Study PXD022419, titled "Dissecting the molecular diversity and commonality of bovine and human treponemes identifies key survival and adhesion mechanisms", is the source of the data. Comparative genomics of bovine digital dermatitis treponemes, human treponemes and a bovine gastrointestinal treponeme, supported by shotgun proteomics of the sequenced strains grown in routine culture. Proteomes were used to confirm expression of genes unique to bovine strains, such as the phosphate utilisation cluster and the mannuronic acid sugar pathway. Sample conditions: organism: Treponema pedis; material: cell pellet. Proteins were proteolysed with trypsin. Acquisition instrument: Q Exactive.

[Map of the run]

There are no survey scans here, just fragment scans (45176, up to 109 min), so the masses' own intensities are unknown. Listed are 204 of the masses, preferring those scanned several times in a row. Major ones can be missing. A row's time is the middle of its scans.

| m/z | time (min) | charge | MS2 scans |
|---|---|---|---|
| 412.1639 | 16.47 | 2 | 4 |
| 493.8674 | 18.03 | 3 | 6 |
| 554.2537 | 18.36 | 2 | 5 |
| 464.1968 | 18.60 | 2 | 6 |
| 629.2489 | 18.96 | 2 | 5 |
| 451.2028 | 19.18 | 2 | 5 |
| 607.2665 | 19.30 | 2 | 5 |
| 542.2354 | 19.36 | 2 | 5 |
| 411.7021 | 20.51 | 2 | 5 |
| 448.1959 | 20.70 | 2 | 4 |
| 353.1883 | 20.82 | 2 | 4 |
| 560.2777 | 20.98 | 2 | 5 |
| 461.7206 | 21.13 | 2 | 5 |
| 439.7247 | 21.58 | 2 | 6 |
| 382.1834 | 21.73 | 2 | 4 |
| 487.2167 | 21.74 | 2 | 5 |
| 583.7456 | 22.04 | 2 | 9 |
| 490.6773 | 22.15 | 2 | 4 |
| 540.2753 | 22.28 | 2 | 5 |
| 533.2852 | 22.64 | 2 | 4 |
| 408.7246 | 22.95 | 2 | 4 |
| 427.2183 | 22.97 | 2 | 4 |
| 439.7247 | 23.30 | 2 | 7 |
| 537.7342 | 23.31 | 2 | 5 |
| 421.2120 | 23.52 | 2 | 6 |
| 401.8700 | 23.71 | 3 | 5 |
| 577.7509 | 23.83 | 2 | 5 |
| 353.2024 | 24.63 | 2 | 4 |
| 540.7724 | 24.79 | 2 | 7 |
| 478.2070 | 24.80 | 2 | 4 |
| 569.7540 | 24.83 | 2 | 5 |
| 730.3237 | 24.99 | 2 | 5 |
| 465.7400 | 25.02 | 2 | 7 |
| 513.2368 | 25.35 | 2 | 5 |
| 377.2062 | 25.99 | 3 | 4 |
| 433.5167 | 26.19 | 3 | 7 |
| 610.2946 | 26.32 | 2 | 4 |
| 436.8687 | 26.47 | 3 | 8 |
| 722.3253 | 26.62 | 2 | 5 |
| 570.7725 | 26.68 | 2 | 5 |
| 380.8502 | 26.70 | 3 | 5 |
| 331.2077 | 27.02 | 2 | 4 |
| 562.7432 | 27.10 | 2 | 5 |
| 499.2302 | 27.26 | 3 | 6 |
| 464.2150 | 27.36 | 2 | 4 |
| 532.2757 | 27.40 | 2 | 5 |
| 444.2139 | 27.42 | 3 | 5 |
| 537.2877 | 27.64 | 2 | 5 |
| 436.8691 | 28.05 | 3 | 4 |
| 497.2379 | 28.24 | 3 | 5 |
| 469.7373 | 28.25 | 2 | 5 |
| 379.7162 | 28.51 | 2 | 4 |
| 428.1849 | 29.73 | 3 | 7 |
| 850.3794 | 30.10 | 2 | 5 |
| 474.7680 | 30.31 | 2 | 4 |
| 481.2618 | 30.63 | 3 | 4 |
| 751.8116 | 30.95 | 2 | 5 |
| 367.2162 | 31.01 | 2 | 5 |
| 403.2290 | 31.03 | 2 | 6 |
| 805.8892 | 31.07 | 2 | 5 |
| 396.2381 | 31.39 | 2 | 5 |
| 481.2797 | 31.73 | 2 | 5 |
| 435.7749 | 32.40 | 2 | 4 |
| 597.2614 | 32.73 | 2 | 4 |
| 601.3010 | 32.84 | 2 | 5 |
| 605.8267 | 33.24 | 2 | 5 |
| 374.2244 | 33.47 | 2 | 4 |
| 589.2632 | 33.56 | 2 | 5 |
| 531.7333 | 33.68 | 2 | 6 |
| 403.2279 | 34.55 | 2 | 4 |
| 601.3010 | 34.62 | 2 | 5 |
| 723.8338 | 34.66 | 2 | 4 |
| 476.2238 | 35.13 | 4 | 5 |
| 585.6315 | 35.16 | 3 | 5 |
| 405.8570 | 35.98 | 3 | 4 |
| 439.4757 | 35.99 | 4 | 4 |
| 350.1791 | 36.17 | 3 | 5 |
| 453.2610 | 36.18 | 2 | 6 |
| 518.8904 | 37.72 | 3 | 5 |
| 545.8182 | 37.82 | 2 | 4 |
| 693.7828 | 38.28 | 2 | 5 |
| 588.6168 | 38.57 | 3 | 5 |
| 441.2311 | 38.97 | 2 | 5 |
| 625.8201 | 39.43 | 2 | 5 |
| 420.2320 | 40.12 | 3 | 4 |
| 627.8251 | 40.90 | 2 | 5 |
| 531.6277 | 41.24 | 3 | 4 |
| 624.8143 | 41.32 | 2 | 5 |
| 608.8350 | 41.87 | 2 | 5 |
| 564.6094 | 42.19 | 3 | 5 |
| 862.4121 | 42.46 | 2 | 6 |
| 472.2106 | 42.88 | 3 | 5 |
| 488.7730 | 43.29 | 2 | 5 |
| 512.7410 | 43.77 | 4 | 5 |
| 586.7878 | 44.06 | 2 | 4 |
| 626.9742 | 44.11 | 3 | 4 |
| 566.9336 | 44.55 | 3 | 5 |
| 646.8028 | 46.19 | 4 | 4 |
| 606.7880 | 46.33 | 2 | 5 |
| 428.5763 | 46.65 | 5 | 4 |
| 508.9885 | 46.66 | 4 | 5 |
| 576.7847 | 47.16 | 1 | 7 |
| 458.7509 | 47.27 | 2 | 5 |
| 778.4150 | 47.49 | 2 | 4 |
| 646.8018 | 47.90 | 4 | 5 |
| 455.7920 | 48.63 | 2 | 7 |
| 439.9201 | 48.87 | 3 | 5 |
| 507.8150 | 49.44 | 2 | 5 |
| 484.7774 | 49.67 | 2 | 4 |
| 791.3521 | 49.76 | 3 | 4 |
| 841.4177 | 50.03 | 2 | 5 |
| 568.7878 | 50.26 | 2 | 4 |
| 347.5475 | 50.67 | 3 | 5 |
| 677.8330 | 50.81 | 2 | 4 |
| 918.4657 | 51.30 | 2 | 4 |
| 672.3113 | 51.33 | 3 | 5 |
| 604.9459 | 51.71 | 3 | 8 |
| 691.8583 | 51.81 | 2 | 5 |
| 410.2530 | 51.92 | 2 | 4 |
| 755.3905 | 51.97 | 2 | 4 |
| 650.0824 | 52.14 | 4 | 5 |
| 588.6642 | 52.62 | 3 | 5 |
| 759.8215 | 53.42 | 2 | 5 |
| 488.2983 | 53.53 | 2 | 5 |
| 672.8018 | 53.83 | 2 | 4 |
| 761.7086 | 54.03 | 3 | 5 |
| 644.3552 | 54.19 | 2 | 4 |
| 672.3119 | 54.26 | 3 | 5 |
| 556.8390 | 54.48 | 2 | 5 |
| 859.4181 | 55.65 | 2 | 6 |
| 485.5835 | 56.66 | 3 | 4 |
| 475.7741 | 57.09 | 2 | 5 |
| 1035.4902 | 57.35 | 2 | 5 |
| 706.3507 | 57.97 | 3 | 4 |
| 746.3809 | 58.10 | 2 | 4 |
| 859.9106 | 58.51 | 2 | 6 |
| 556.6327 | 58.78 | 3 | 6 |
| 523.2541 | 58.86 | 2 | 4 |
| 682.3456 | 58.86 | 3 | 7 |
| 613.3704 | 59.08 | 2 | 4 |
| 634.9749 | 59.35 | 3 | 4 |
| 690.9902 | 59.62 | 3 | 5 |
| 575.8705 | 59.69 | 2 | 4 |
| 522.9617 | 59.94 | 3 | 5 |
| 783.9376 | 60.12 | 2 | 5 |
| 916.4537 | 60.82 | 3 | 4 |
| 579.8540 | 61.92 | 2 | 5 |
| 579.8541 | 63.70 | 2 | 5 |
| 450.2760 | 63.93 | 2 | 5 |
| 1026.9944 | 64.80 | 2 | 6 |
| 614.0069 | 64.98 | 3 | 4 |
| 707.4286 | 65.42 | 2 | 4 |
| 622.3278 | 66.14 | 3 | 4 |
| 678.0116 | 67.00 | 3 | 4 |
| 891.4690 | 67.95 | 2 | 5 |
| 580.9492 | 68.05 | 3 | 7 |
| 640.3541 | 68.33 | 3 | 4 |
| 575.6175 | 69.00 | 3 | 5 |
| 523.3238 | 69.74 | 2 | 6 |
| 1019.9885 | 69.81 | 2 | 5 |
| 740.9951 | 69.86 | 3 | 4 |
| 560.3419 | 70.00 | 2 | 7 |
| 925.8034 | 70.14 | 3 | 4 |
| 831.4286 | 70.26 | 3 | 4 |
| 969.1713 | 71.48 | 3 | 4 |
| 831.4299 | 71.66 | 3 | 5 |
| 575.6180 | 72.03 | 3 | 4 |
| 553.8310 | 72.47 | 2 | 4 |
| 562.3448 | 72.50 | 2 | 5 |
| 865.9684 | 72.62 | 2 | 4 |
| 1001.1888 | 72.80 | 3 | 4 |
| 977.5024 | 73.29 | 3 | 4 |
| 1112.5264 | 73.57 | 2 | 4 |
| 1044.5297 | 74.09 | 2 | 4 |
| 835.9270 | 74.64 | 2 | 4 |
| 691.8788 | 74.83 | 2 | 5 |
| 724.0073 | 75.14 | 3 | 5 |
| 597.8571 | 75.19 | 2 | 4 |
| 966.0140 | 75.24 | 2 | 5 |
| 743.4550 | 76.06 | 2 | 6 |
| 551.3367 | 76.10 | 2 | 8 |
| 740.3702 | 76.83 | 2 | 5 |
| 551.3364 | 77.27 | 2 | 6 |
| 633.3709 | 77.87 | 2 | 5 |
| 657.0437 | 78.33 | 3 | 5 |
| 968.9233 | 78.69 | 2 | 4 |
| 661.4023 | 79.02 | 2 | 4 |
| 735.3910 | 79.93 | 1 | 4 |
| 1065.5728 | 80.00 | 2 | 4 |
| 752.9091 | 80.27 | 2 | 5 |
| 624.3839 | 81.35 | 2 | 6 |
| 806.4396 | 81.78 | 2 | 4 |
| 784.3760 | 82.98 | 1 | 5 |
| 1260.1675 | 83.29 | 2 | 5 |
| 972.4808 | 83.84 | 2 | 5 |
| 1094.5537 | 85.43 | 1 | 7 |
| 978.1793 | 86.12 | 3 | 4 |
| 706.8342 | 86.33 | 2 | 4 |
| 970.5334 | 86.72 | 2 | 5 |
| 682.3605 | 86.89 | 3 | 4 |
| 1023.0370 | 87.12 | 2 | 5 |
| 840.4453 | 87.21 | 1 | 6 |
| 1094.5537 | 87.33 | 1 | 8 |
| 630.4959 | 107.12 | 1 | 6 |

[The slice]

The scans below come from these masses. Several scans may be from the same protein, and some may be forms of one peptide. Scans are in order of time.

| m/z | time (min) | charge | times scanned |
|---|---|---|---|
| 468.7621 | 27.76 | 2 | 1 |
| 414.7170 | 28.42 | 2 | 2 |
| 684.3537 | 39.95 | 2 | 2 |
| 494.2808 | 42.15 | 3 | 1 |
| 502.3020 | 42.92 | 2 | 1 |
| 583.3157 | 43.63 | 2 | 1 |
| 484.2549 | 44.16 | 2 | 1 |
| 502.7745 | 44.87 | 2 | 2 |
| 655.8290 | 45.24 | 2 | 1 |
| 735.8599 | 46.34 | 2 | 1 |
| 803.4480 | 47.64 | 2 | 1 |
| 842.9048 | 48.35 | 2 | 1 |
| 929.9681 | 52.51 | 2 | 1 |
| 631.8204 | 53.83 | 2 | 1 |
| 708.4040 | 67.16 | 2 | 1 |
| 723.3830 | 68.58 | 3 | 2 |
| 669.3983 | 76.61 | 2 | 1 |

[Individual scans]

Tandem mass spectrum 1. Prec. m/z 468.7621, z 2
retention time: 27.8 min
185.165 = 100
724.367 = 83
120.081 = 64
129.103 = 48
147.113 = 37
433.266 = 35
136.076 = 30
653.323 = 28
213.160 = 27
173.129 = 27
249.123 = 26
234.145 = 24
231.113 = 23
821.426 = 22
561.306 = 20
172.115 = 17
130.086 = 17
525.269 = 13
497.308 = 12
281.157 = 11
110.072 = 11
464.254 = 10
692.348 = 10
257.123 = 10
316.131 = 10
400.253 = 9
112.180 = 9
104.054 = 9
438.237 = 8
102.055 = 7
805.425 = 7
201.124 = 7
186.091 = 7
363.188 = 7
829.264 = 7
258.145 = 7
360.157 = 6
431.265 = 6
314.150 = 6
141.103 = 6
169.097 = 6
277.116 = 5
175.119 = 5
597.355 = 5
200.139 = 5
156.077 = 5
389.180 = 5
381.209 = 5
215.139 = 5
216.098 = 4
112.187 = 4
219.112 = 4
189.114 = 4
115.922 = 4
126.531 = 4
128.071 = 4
Fragment matches: y1 = 147.11, y2 = 234.15, y3 = 381.21, y4 = 438.24, y5 = 525.27, y7 = 653.32, y8 = 724.37, b2 = 213.16, y1-H2O = 129.10, y1-NH3 = 130.09, y9-H2O = 805.43, a2 = 185.17, internal GAS = 216.10, F immonium = 120.08
Plausible peptides:
1. LVAGASGFSK (99%)

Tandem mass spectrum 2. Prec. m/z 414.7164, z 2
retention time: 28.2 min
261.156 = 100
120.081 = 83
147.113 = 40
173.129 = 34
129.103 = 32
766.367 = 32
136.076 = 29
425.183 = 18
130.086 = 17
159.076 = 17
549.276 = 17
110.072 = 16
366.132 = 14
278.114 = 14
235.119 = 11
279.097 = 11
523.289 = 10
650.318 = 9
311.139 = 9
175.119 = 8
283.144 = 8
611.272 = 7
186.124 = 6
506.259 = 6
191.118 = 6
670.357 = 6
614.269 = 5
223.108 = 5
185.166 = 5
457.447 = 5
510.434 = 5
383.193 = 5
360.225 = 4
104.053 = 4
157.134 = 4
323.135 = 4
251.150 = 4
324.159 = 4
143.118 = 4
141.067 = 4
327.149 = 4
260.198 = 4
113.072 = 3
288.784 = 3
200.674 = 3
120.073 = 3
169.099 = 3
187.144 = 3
Fragment matches: y1 = 147.11, y3 = 360.23, y4 = 523.29, y5 = 670.36, b2 = 159.08, y1-H2O = 129.10, y1-NH3 = 130.09, y4-NH3 = 506.26, b2-H2O = 141.07, internal FYN = 425.18, F immonium = 120.08, Y immonium = 136.08
Plausible peptides:
1. SAFYNVK (80%)

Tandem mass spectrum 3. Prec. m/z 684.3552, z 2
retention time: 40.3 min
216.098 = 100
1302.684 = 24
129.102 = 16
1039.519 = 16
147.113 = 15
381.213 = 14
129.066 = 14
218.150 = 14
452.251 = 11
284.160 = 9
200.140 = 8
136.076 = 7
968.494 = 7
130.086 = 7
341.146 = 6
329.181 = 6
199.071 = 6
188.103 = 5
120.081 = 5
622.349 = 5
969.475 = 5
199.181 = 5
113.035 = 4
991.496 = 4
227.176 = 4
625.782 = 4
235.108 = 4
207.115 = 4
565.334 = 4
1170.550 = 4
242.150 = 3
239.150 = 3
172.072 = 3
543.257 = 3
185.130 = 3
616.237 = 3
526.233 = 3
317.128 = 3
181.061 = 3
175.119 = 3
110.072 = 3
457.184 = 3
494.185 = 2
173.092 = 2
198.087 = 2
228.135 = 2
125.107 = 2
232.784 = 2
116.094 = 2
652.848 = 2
Fragment matches: y1 = 147.11, y2 = 218.15, y3 = 381.21, y4 = 452.25, y5 = 565.33, y6 = 622.35, y9 = 968.49, y10 = 1039.52, b2 = 216.10, b3 = 329.18, y1-H2O = 129.10, y1-NH3 = 130.09, y2-H2O = 200.14, b2-H2O = 198.09, b2-NH3 = 199.07, b10-H2O = 969.48, a2 = 188.10, internal AT = 173.09, internal IA = 185.13, internal AY-CO = 207.12, internal NI = 228.14, internal AY = 235.11, internal GIA = 242.15, Y immonium = 136.08
Plausible peptides:
1. TNIATNMGIAYAK (99%)

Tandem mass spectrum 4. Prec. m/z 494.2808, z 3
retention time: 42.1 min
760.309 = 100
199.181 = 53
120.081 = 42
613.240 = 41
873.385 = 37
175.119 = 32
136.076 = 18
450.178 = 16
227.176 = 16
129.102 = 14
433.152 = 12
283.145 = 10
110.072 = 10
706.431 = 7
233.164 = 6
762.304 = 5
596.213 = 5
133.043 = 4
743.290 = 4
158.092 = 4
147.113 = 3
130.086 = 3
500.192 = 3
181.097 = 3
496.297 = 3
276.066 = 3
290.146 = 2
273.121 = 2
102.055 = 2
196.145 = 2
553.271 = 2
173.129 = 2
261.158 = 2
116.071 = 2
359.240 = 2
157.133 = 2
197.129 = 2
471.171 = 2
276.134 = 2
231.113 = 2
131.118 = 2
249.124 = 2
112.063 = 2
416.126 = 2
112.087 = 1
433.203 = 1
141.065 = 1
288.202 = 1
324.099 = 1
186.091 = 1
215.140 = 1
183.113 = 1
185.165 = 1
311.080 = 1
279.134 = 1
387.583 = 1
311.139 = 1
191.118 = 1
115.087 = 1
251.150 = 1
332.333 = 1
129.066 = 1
Fragment matches: y1 = 175.12, y2 = 288.20, y3 = 359.24, y4 = 496.30, y6 = 706.43, y1-NH3 = 158.09, E immonium = 102.06, H immonium = 110.07, R-NH3 immonium = 112.09, F immonium = 120.08
Plausible peptides:
1. KLEFEQPLHAIR (55%)
Likely interfering peptide: ILFYC[Carbamidomethyl]DR, charge 2, m/z 493.74; its peaks: b2 = 227.18, y2 = 290.15, y3 = 450.18, y4 = 613.24, y5 = 760.31, y6 = 873.39

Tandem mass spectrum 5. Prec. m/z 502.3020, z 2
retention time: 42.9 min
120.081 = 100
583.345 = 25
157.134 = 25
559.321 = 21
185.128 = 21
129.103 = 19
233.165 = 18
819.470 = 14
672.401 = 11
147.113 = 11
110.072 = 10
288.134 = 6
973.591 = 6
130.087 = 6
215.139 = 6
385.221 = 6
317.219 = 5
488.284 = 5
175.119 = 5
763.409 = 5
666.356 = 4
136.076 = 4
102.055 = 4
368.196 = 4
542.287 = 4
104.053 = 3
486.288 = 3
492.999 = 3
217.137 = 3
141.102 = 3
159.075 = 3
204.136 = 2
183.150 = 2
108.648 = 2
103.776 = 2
Fragment matches: y1 = 147.11, y3 = 317.22, y5 = 488.28, y6 = 559.32, y7 = 672.40, y8 = 819.47, b2 = 185.13, y1-H2O = 129.10, y1-NH3 = 130.09, a2 = 157.13, F immonium = 120.08
Plausible peptides:
1. IAFIAGNGLK (99%)

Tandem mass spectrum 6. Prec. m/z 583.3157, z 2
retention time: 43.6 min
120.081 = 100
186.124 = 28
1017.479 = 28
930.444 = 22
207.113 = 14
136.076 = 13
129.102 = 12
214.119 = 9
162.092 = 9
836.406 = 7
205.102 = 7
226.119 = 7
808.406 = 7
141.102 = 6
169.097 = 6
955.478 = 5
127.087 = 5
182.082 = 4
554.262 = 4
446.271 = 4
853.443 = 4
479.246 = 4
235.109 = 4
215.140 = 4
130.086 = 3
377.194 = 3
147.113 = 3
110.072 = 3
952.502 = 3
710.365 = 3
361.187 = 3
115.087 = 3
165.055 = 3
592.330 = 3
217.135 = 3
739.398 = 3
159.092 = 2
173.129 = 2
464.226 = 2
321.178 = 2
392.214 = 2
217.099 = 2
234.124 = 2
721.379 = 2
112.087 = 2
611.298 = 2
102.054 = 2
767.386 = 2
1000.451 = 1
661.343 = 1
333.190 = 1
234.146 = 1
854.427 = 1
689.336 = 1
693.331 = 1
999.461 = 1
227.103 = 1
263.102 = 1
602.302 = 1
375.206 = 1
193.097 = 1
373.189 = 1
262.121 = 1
Fragment matches: y1 = 147.11, y2 = 234.15, y3 = 321.18, y4 = 392.21, y5 = 479.25, y6 = 592.33, y7 = 739.40, y8 = 853.44, y9 = 952.50, b2 = 214.12, y1-H2O = 129.10, y1-NH3 = 130.09, y8-NH3 = 836.41, a2 = 186.12, internal NF-CO = 234.12, internal NF = 262.12, internal VNF = 361.19, internal NFL = 375.21, F immonium = 120.08
Plausible peptides:
1. NVVNFLSASSK (99%)

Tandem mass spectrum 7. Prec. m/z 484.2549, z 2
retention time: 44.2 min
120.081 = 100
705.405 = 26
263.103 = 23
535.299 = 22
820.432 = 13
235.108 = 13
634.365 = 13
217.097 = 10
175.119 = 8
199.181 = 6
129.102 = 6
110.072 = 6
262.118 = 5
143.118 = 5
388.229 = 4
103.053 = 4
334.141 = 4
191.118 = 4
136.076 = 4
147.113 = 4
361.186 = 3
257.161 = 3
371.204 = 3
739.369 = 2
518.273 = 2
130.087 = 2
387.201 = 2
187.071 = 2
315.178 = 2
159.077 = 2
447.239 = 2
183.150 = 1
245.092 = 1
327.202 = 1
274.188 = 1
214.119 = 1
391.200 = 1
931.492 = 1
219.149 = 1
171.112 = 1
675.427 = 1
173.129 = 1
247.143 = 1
Fragment matches: y1 = 175.12, y2 = 274.19, y3 = 388.23, y4 = 535.30, y5 = 634.37, y6 = 705.41, y7 = 820.43, b2 = 263.10, b3 = 334.14, y2-NH3 = 257.16, y3-NH3 = 371.20, y4-NH3 = 518.27, b2-H2O = 245.09, a2 = 235.11, internal AV-CO = 143.12, internal DA-CO = 159.08, internal AV = 171.11, internal DA = 187.07, internal NV = 214.12, internal VF-CO = 219.15, internal VF = 247.14, internal FN = 262.12, internal VFN = 361.19, F immonium = 120.08
Plausible peptides:
1. FDAVFNVR (99%)

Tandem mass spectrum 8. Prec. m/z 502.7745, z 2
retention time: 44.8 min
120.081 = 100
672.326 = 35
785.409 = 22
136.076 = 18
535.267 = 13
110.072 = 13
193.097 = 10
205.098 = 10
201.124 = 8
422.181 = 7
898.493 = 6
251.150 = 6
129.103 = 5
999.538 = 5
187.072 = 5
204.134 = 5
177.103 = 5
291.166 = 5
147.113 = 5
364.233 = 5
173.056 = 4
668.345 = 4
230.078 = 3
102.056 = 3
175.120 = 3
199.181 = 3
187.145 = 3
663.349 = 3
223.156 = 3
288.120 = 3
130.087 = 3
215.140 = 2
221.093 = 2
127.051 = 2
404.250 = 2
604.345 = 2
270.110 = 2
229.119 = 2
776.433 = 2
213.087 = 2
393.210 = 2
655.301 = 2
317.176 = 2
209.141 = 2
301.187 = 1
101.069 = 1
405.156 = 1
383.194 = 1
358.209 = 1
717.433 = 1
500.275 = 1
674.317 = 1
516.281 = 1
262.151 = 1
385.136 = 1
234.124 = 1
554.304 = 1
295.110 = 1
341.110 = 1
Fragment matches: y1 = 147.11, y2 = 204.13, y3 = 301.19, y4 = 358.21, y6 = 516.28, y7 = 663.35, y8 = 776.43, b2 = 229.12, y1-H2O = 129.10, y1-NH3 = 130.09, a2 = 201.12, F immonium = 120.08
Plausible peptides:
1. DILFSAGPGK (99%)
Likely interfering peptide: FGDGETLLHIC[Carbamidomethyl]SR, charge 3, m/z 502.25; its peaks: y1 = 175.12, b2 = 205.10, y2 = 262.15, y3 = 422.18, y4 = 535.27, y5 = 672.33, y6 = 785.41, y7 = 898.49, y8 = 999.54

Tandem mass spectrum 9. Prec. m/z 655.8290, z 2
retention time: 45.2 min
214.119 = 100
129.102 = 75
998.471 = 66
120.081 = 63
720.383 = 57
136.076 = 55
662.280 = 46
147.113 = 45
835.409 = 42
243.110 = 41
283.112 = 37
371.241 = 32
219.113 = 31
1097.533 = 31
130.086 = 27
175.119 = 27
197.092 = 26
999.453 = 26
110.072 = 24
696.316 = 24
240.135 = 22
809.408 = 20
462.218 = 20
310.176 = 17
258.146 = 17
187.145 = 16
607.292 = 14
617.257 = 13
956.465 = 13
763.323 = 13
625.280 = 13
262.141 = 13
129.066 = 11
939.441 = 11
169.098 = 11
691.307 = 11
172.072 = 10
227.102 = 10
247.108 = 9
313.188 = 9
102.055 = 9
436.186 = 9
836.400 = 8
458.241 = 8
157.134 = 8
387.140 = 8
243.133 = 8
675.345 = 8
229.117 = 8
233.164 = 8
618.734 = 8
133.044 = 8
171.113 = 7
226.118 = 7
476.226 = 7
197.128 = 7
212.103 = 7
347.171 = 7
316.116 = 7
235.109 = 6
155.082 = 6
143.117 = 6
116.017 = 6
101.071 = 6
Fragment matches: y1 = 175.12, y5 = 607.29, y6 = 720.38, y7 = 835.41, y8 = 998.47, y9 = 1097.53, b2 = 214.12, b3 = 313.19, y4-NH3 = 476.23, b2-NH3 = 197.09, b4-H2O = 458.24, F immonium = 120.08, Y immonium = 136.08
Plausible peptides:
1. VNVYDINNGFR (99%)

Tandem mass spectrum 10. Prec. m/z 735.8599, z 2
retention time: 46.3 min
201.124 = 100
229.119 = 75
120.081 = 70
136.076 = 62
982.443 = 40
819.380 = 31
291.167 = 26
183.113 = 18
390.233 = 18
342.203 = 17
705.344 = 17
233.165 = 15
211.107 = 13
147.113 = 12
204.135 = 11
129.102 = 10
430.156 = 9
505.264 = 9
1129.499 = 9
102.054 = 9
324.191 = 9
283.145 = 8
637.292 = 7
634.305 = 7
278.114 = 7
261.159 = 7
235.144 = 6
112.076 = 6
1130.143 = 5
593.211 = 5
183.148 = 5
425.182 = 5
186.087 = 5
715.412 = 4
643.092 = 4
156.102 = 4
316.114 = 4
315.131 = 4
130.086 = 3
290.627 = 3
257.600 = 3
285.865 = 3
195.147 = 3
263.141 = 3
Fragment matches: y1 = 147.11, y2 = 204.14, y3 = 291.17, y4 = 390.23, y5 = 505.26, y6 = 634.31, y7 = 705.34, y8 = 819.38, y9 = 982.44, b2 = 229.12, b3 = 342.20, y1-H2O = 129.10, y1-NH3 = 130.09, b2-H2O = 211.11, b3-H2O = 324.19, a1 = 102.05, a2 = 201.12, internal NA = 186.09, internal LF-CO = 233.17, internal LF = 261.16, internal YN = 278.11, internal NAE = 315.13, internal AED = 316.11, internal FYN = 425.18, internal NAED = 430.16, F immonium = 120.08, Y immonium = 136.08
Plausible peptides:
1. EVLFYNAEDVSGK (99%)

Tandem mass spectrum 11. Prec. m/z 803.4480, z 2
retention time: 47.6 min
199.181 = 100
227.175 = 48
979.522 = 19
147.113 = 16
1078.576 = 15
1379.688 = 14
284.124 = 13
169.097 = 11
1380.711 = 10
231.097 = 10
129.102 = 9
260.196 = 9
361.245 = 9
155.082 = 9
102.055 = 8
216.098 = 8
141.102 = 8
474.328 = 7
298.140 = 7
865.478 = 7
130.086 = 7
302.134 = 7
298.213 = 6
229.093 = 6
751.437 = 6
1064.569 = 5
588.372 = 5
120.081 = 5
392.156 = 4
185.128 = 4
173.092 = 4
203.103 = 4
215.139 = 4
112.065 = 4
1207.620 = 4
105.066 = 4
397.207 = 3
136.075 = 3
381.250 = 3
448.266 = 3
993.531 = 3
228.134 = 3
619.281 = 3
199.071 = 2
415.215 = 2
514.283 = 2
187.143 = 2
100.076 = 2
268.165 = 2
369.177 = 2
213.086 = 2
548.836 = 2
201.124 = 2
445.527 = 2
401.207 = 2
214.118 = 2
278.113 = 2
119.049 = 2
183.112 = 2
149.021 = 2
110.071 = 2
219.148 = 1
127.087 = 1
Fragment matches: y1 = 147.11, y2 = 260.20, y3 = 361.25, y4 = 474.33, y5 = 588.37, y6 = 751.44, y7 = 865.48, y8 = 979.52, b2 = 227.18, b3 = 298.21, y1-H2O = 129.10, y1-NH3 = 130.09, b4-H2O = 381.25, a2 = 199.18, internal AT-H2O = 155.08, internal AT = 173.09, internal IA = 185.13, internal LT-CO = 187.14, internal TE-CO = 203.10, internal TE-H2O = 213.09, internal VN = 214.12, internal LT = 215.14, internal NL = 228.13, internal NN = 229.09, internal TE = 231.10, internal NY = 278.11, internal ATE-H2O = 284.12, internal ATE = 302.13, internal NNY = 392.16, internal IATE = 415.22, E immonium = 102.06, Y immonium = 136.08
Plausible peptides:
1. IIATEVNNYNLTLK (99%)

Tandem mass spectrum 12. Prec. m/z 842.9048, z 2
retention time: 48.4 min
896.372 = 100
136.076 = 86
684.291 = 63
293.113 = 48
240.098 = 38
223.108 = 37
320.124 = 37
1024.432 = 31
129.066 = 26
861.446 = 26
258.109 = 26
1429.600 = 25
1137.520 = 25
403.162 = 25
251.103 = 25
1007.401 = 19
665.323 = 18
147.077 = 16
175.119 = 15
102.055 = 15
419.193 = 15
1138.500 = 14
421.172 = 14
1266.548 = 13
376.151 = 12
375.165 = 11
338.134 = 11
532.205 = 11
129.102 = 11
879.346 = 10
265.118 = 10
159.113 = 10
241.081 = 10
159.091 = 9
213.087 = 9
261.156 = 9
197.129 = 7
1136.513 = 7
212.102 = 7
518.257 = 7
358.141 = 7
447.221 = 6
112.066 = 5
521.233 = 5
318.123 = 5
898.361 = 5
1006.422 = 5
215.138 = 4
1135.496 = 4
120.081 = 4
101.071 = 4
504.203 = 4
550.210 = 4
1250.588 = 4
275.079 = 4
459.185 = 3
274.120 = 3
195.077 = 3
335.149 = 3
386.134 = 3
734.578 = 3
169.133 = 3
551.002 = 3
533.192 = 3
Fragment matches: y2 = 261.16, y4 = 447.22, y5 = 518.26, y6 = 665.32, y8 = 861.45, b2 = 251.10, b3 = 338.13, y1-H2O = 129.10, b3-H2O = 320.12, b4-H2O = 419.19, a2 = 223.11, E immonium = 102.06, F immonium = 120.08, Y immonium = 136.08
Plausible peptides:
1. SYSVIC[Carbamidomethyl]NPVFAGENK (99%)
Likely interfering peptide: EQYEIQPDYWC[Carbamidomethyl]R, charge 2, m/z 843.87; its peaks: y1 = 175.12, b2 = 258.11, y2 = 335.15, b3 = 421.17, b4 = 550.21, y4 = 684.29, y6 = 896.37, y7 = 1024.43, y8 = 1137.52, y9 = 1266.55

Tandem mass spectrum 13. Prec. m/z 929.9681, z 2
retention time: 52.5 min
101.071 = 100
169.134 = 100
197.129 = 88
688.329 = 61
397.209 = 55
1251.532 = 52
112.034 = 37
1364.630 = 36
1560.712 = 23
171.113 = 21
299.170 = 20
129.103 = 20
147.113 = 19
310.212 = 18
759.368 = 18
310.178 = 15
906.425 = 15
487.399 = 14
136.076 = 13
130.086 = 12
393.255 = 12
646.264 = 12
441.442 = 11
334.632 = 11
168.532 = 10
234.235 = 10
Fragment matches: y1 = 147.11, y2 = 310.18, y3 = 397.21, y6 = 688.33, y7 = 759.37, y8 = 906.43, y11 = 1251.53, y12 = 1364.63, b2 = 171.11, b3 = 299.17, y1-H2O = 129.10, y1-NH3 = 130.09, internal PV-CO = 169.13, internal PV = 197.13, internal PVI = 310.21, Q immonium = 101.07, Y immonium = 136.08
Plausible peptides:
1. LGQPVISEEFAAGYSYK (99%)

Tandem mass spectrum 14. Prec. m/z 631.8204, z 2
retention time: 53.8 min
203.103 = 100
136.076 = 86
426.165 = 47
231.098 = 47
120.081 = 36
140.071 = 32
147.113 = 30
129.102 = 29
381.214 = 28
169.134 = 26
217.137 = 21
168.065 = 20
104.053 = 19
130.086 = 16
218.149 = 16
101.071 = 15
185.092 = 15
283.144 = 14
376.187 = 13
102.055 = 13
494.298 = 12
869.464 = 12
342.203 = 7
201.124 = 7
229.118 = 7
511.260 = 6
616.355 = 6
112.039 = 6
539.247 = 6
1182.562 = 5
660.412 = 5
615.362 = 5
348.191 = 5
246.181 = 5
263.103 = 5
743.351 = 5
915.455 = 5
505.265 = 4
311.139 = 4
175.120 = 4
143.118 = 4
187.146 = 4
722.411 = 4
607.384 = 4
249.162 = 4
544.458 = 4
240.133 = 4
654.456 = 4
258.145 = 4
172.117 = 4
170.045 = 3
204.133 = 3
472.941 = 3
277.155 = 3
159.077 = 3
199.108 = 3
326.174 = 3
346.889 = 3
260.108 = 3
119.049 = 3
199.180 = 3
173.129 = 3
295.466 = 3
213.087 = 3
Fragment matches: y1 = 147.11, y2 = 218.15, y3 = 381.21, y4 = 494.30, y5 = 607.38, y6 = 722.41, b2 = 231.10, y1-H2O = 129.10, y1-NH3 = 130.09, y2-NH3 = 201.12, b2-H2O = 213.09, a2 = 203.10, internal DI = 229.12, internal IY-CO = 249.16, internal FD = 263.10, internal IY = 277.16, internal YF-CO = 283.14, internal YF = 311.14, internal DII = 342.20, internal IYA = 348.19, internal FDI = 376.19, internal YFD = 426.17, internal DIIY = 505.27, internal YFDI = 539.25, E immonium = 102.06, F immonium = 120.08, Y immonium = 136.08
Plausible peptides:
1. TEYFDIIYAK (99%)

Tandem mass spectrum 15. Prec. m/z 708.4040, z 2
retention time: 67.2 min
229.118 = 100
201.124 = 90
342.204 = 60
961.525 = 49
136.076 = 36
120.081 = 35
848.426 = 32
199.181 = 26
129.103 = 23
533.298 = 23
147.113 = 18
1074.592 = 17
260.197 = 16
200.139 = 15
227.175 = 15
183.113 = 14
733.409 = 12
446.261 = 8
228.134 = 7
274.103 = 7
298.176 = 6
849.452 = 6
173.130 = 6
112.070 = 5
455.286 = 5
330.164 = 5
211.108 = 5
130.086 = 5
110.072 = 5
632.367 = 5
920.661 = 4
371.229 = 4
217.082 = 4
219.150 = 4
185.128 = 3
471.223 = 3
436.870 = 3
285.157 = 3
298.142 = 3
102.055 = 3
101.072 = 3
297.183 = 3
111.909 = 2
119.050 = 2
Fragment matches: y1 = 147.11, y2 = 260.20, y4 = 446.26, y5 = 533.30, y6 = 632.37, y7 = 733.41, y8 = 848.43, y9 = 961.53, y10 = 1074.59, b2 = 229.12, b3 = 342.20, b4 = 455.29, y1-H2O = 129.10, y1-NH3 = 130.09, y3-H2O = 371.23, b2-H2O = 211.11, a2 = 201.12, internal IL-CO = 199.18, internal DT = 217.08, internal IL = 227.18, internal SGE = 274.10, internal LDT = 330.16, E immonium = 102.06
Plausible peptides:
1. DILILDTVSGEIK (99%)

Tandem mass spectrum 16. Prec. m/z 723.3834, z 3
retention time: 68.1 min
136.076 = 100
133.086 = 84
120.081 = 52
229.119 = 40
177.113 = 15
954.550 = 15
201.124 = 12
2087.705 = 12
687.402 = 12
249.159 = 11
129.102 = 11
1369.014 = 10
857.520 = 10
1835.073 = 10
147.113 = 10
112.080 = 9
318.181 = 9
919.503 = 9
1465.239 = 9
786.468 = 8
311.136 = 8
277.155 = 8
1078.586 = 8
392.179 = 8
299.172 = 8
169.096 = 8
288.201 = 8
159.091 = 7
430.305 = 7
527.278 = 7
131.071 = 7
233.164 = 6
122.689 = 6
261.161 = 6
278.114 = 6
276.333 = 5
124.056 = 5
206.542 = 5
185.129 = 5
Fragment matches: y1 = 147.11, y4 = 430.31, y6 = 687.40, y7 = 786.47, y8 = 857.52, y9 = 954.55, b2 = 229.12, b3 = 392.18, y1-H2O = 129.10, a2 = 201.12, internal PA = 169.10, internal FI-CO = 233.16, internal YL-CO = 249.16, internal FI = 261.16, internal YL = 277.16, internal YN = 278.11, internal QAV = 299.17, internal LGF = 318.18, F immonium = 120.08, Y immonium = 136.08
Plausible peptides:
1. VEYLGFIYNDPAVEQAVLK (90%)

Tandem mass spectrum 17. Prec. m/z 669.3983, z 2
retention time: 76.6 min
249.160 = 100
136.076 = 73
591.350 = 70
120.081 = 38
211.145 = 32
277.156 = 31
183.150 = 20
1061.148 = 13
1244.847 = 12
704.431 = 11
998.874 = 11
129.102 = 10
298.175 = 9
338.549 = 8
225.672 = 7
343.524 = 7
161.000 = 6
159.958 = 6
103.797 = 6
Fragment matches: y5 = 591.35, y6 = 704.43, b2 = 277.16, y1-H2O = 129.10, a2 = 249.16, internal PL-CO = 183.15, internal PL = 211.15, internal PLS = 298.18, F immonium = 120.08, Y immonium = 136.08
Plausible peptides:
1. YLFPLLPLSFK (90%)

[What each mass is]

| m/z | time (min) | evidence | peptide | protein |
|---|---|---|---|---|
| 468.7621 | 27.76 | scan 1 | LVAGASGFSK | fleN |
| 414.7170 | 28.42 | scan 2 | SAFYNVK (uncertain) | Uncharacterized protein (S5ZV88), if the peptide is right |
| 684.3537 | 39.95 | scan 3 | TNIATNMGIAYAK | fleN |
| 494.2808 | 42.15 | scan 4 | KLEFEQPLHAIR (uncertain) | Uncharacterized protein (S5ZV88), if the peptide is right |
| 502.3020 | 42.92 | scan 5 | IAFIAGNGLK | Uncharacterized protein (S5ZV88) |
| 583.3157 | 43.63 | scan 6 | NVVNFLSASSK | Uncharacterized protein (S5ZV88) |
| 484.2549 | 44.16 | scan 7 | FDAVFNVR | Uncharacterized protein (S5ZV88) |
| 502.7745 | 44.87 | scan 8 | DILFSAGPGK | Uncharacterized protein (S5ZV88) |
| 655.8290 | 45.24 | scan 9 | VNVYDINNGFR | Uncharacterized protein (S5ZV88) |
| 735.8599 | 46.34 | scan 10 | EVLFYNAEDVSGK | Uncharacterized protein (S5ZV88) |
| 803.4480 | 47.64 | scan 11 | IIATEVNNYNLTLK | fleN |
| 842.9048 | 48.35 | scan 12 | SYSVIC[Carbamidomethyl]NPVFAGENK | Uncharacterized protein (S5ZV88) |
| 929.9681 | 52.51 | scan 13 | LGQPVISEEFAAGYSYK | Uncharacterized protein (S5ZV88) |
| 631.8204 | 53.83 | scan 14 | TEYFDIIYAK | Uncharacterized protein (S5ZV88) |
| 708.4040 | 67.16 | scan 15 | DILILDTVSGEIK | Uncharacterized protein (S5ZV88) |
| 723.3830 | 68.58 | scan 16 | VEYLGFIYNDPAVEQAVLK | fleN |
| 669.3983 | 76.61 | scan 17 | YLFPLLPLSFK | Uncharacterized protein (S5ZV88) |

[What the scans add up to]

- Scans 1, 3, 11 and 16: 4 peptides of Flagellar synthesis regulator FleN (fleN, S6A2Y7, Treponema pedis). These scans cover residues 48-60, 112-121, 188-201 and 232-250 of its 298 residues.
- Scans 5, 6, 7, 8, 9, 10, 12, 13, 14, 15 and 17: 11 peptides of Uncharacterized protein (TPE_1688, S5ZV88, Treponema pedis). These scans cover residues 34-43, 134-144, 293-305, 396-430, 432-444, 643-653, 705-721, 868-878 and 918-925 of its 926 residues. Scans 2 and 4 may belong here too.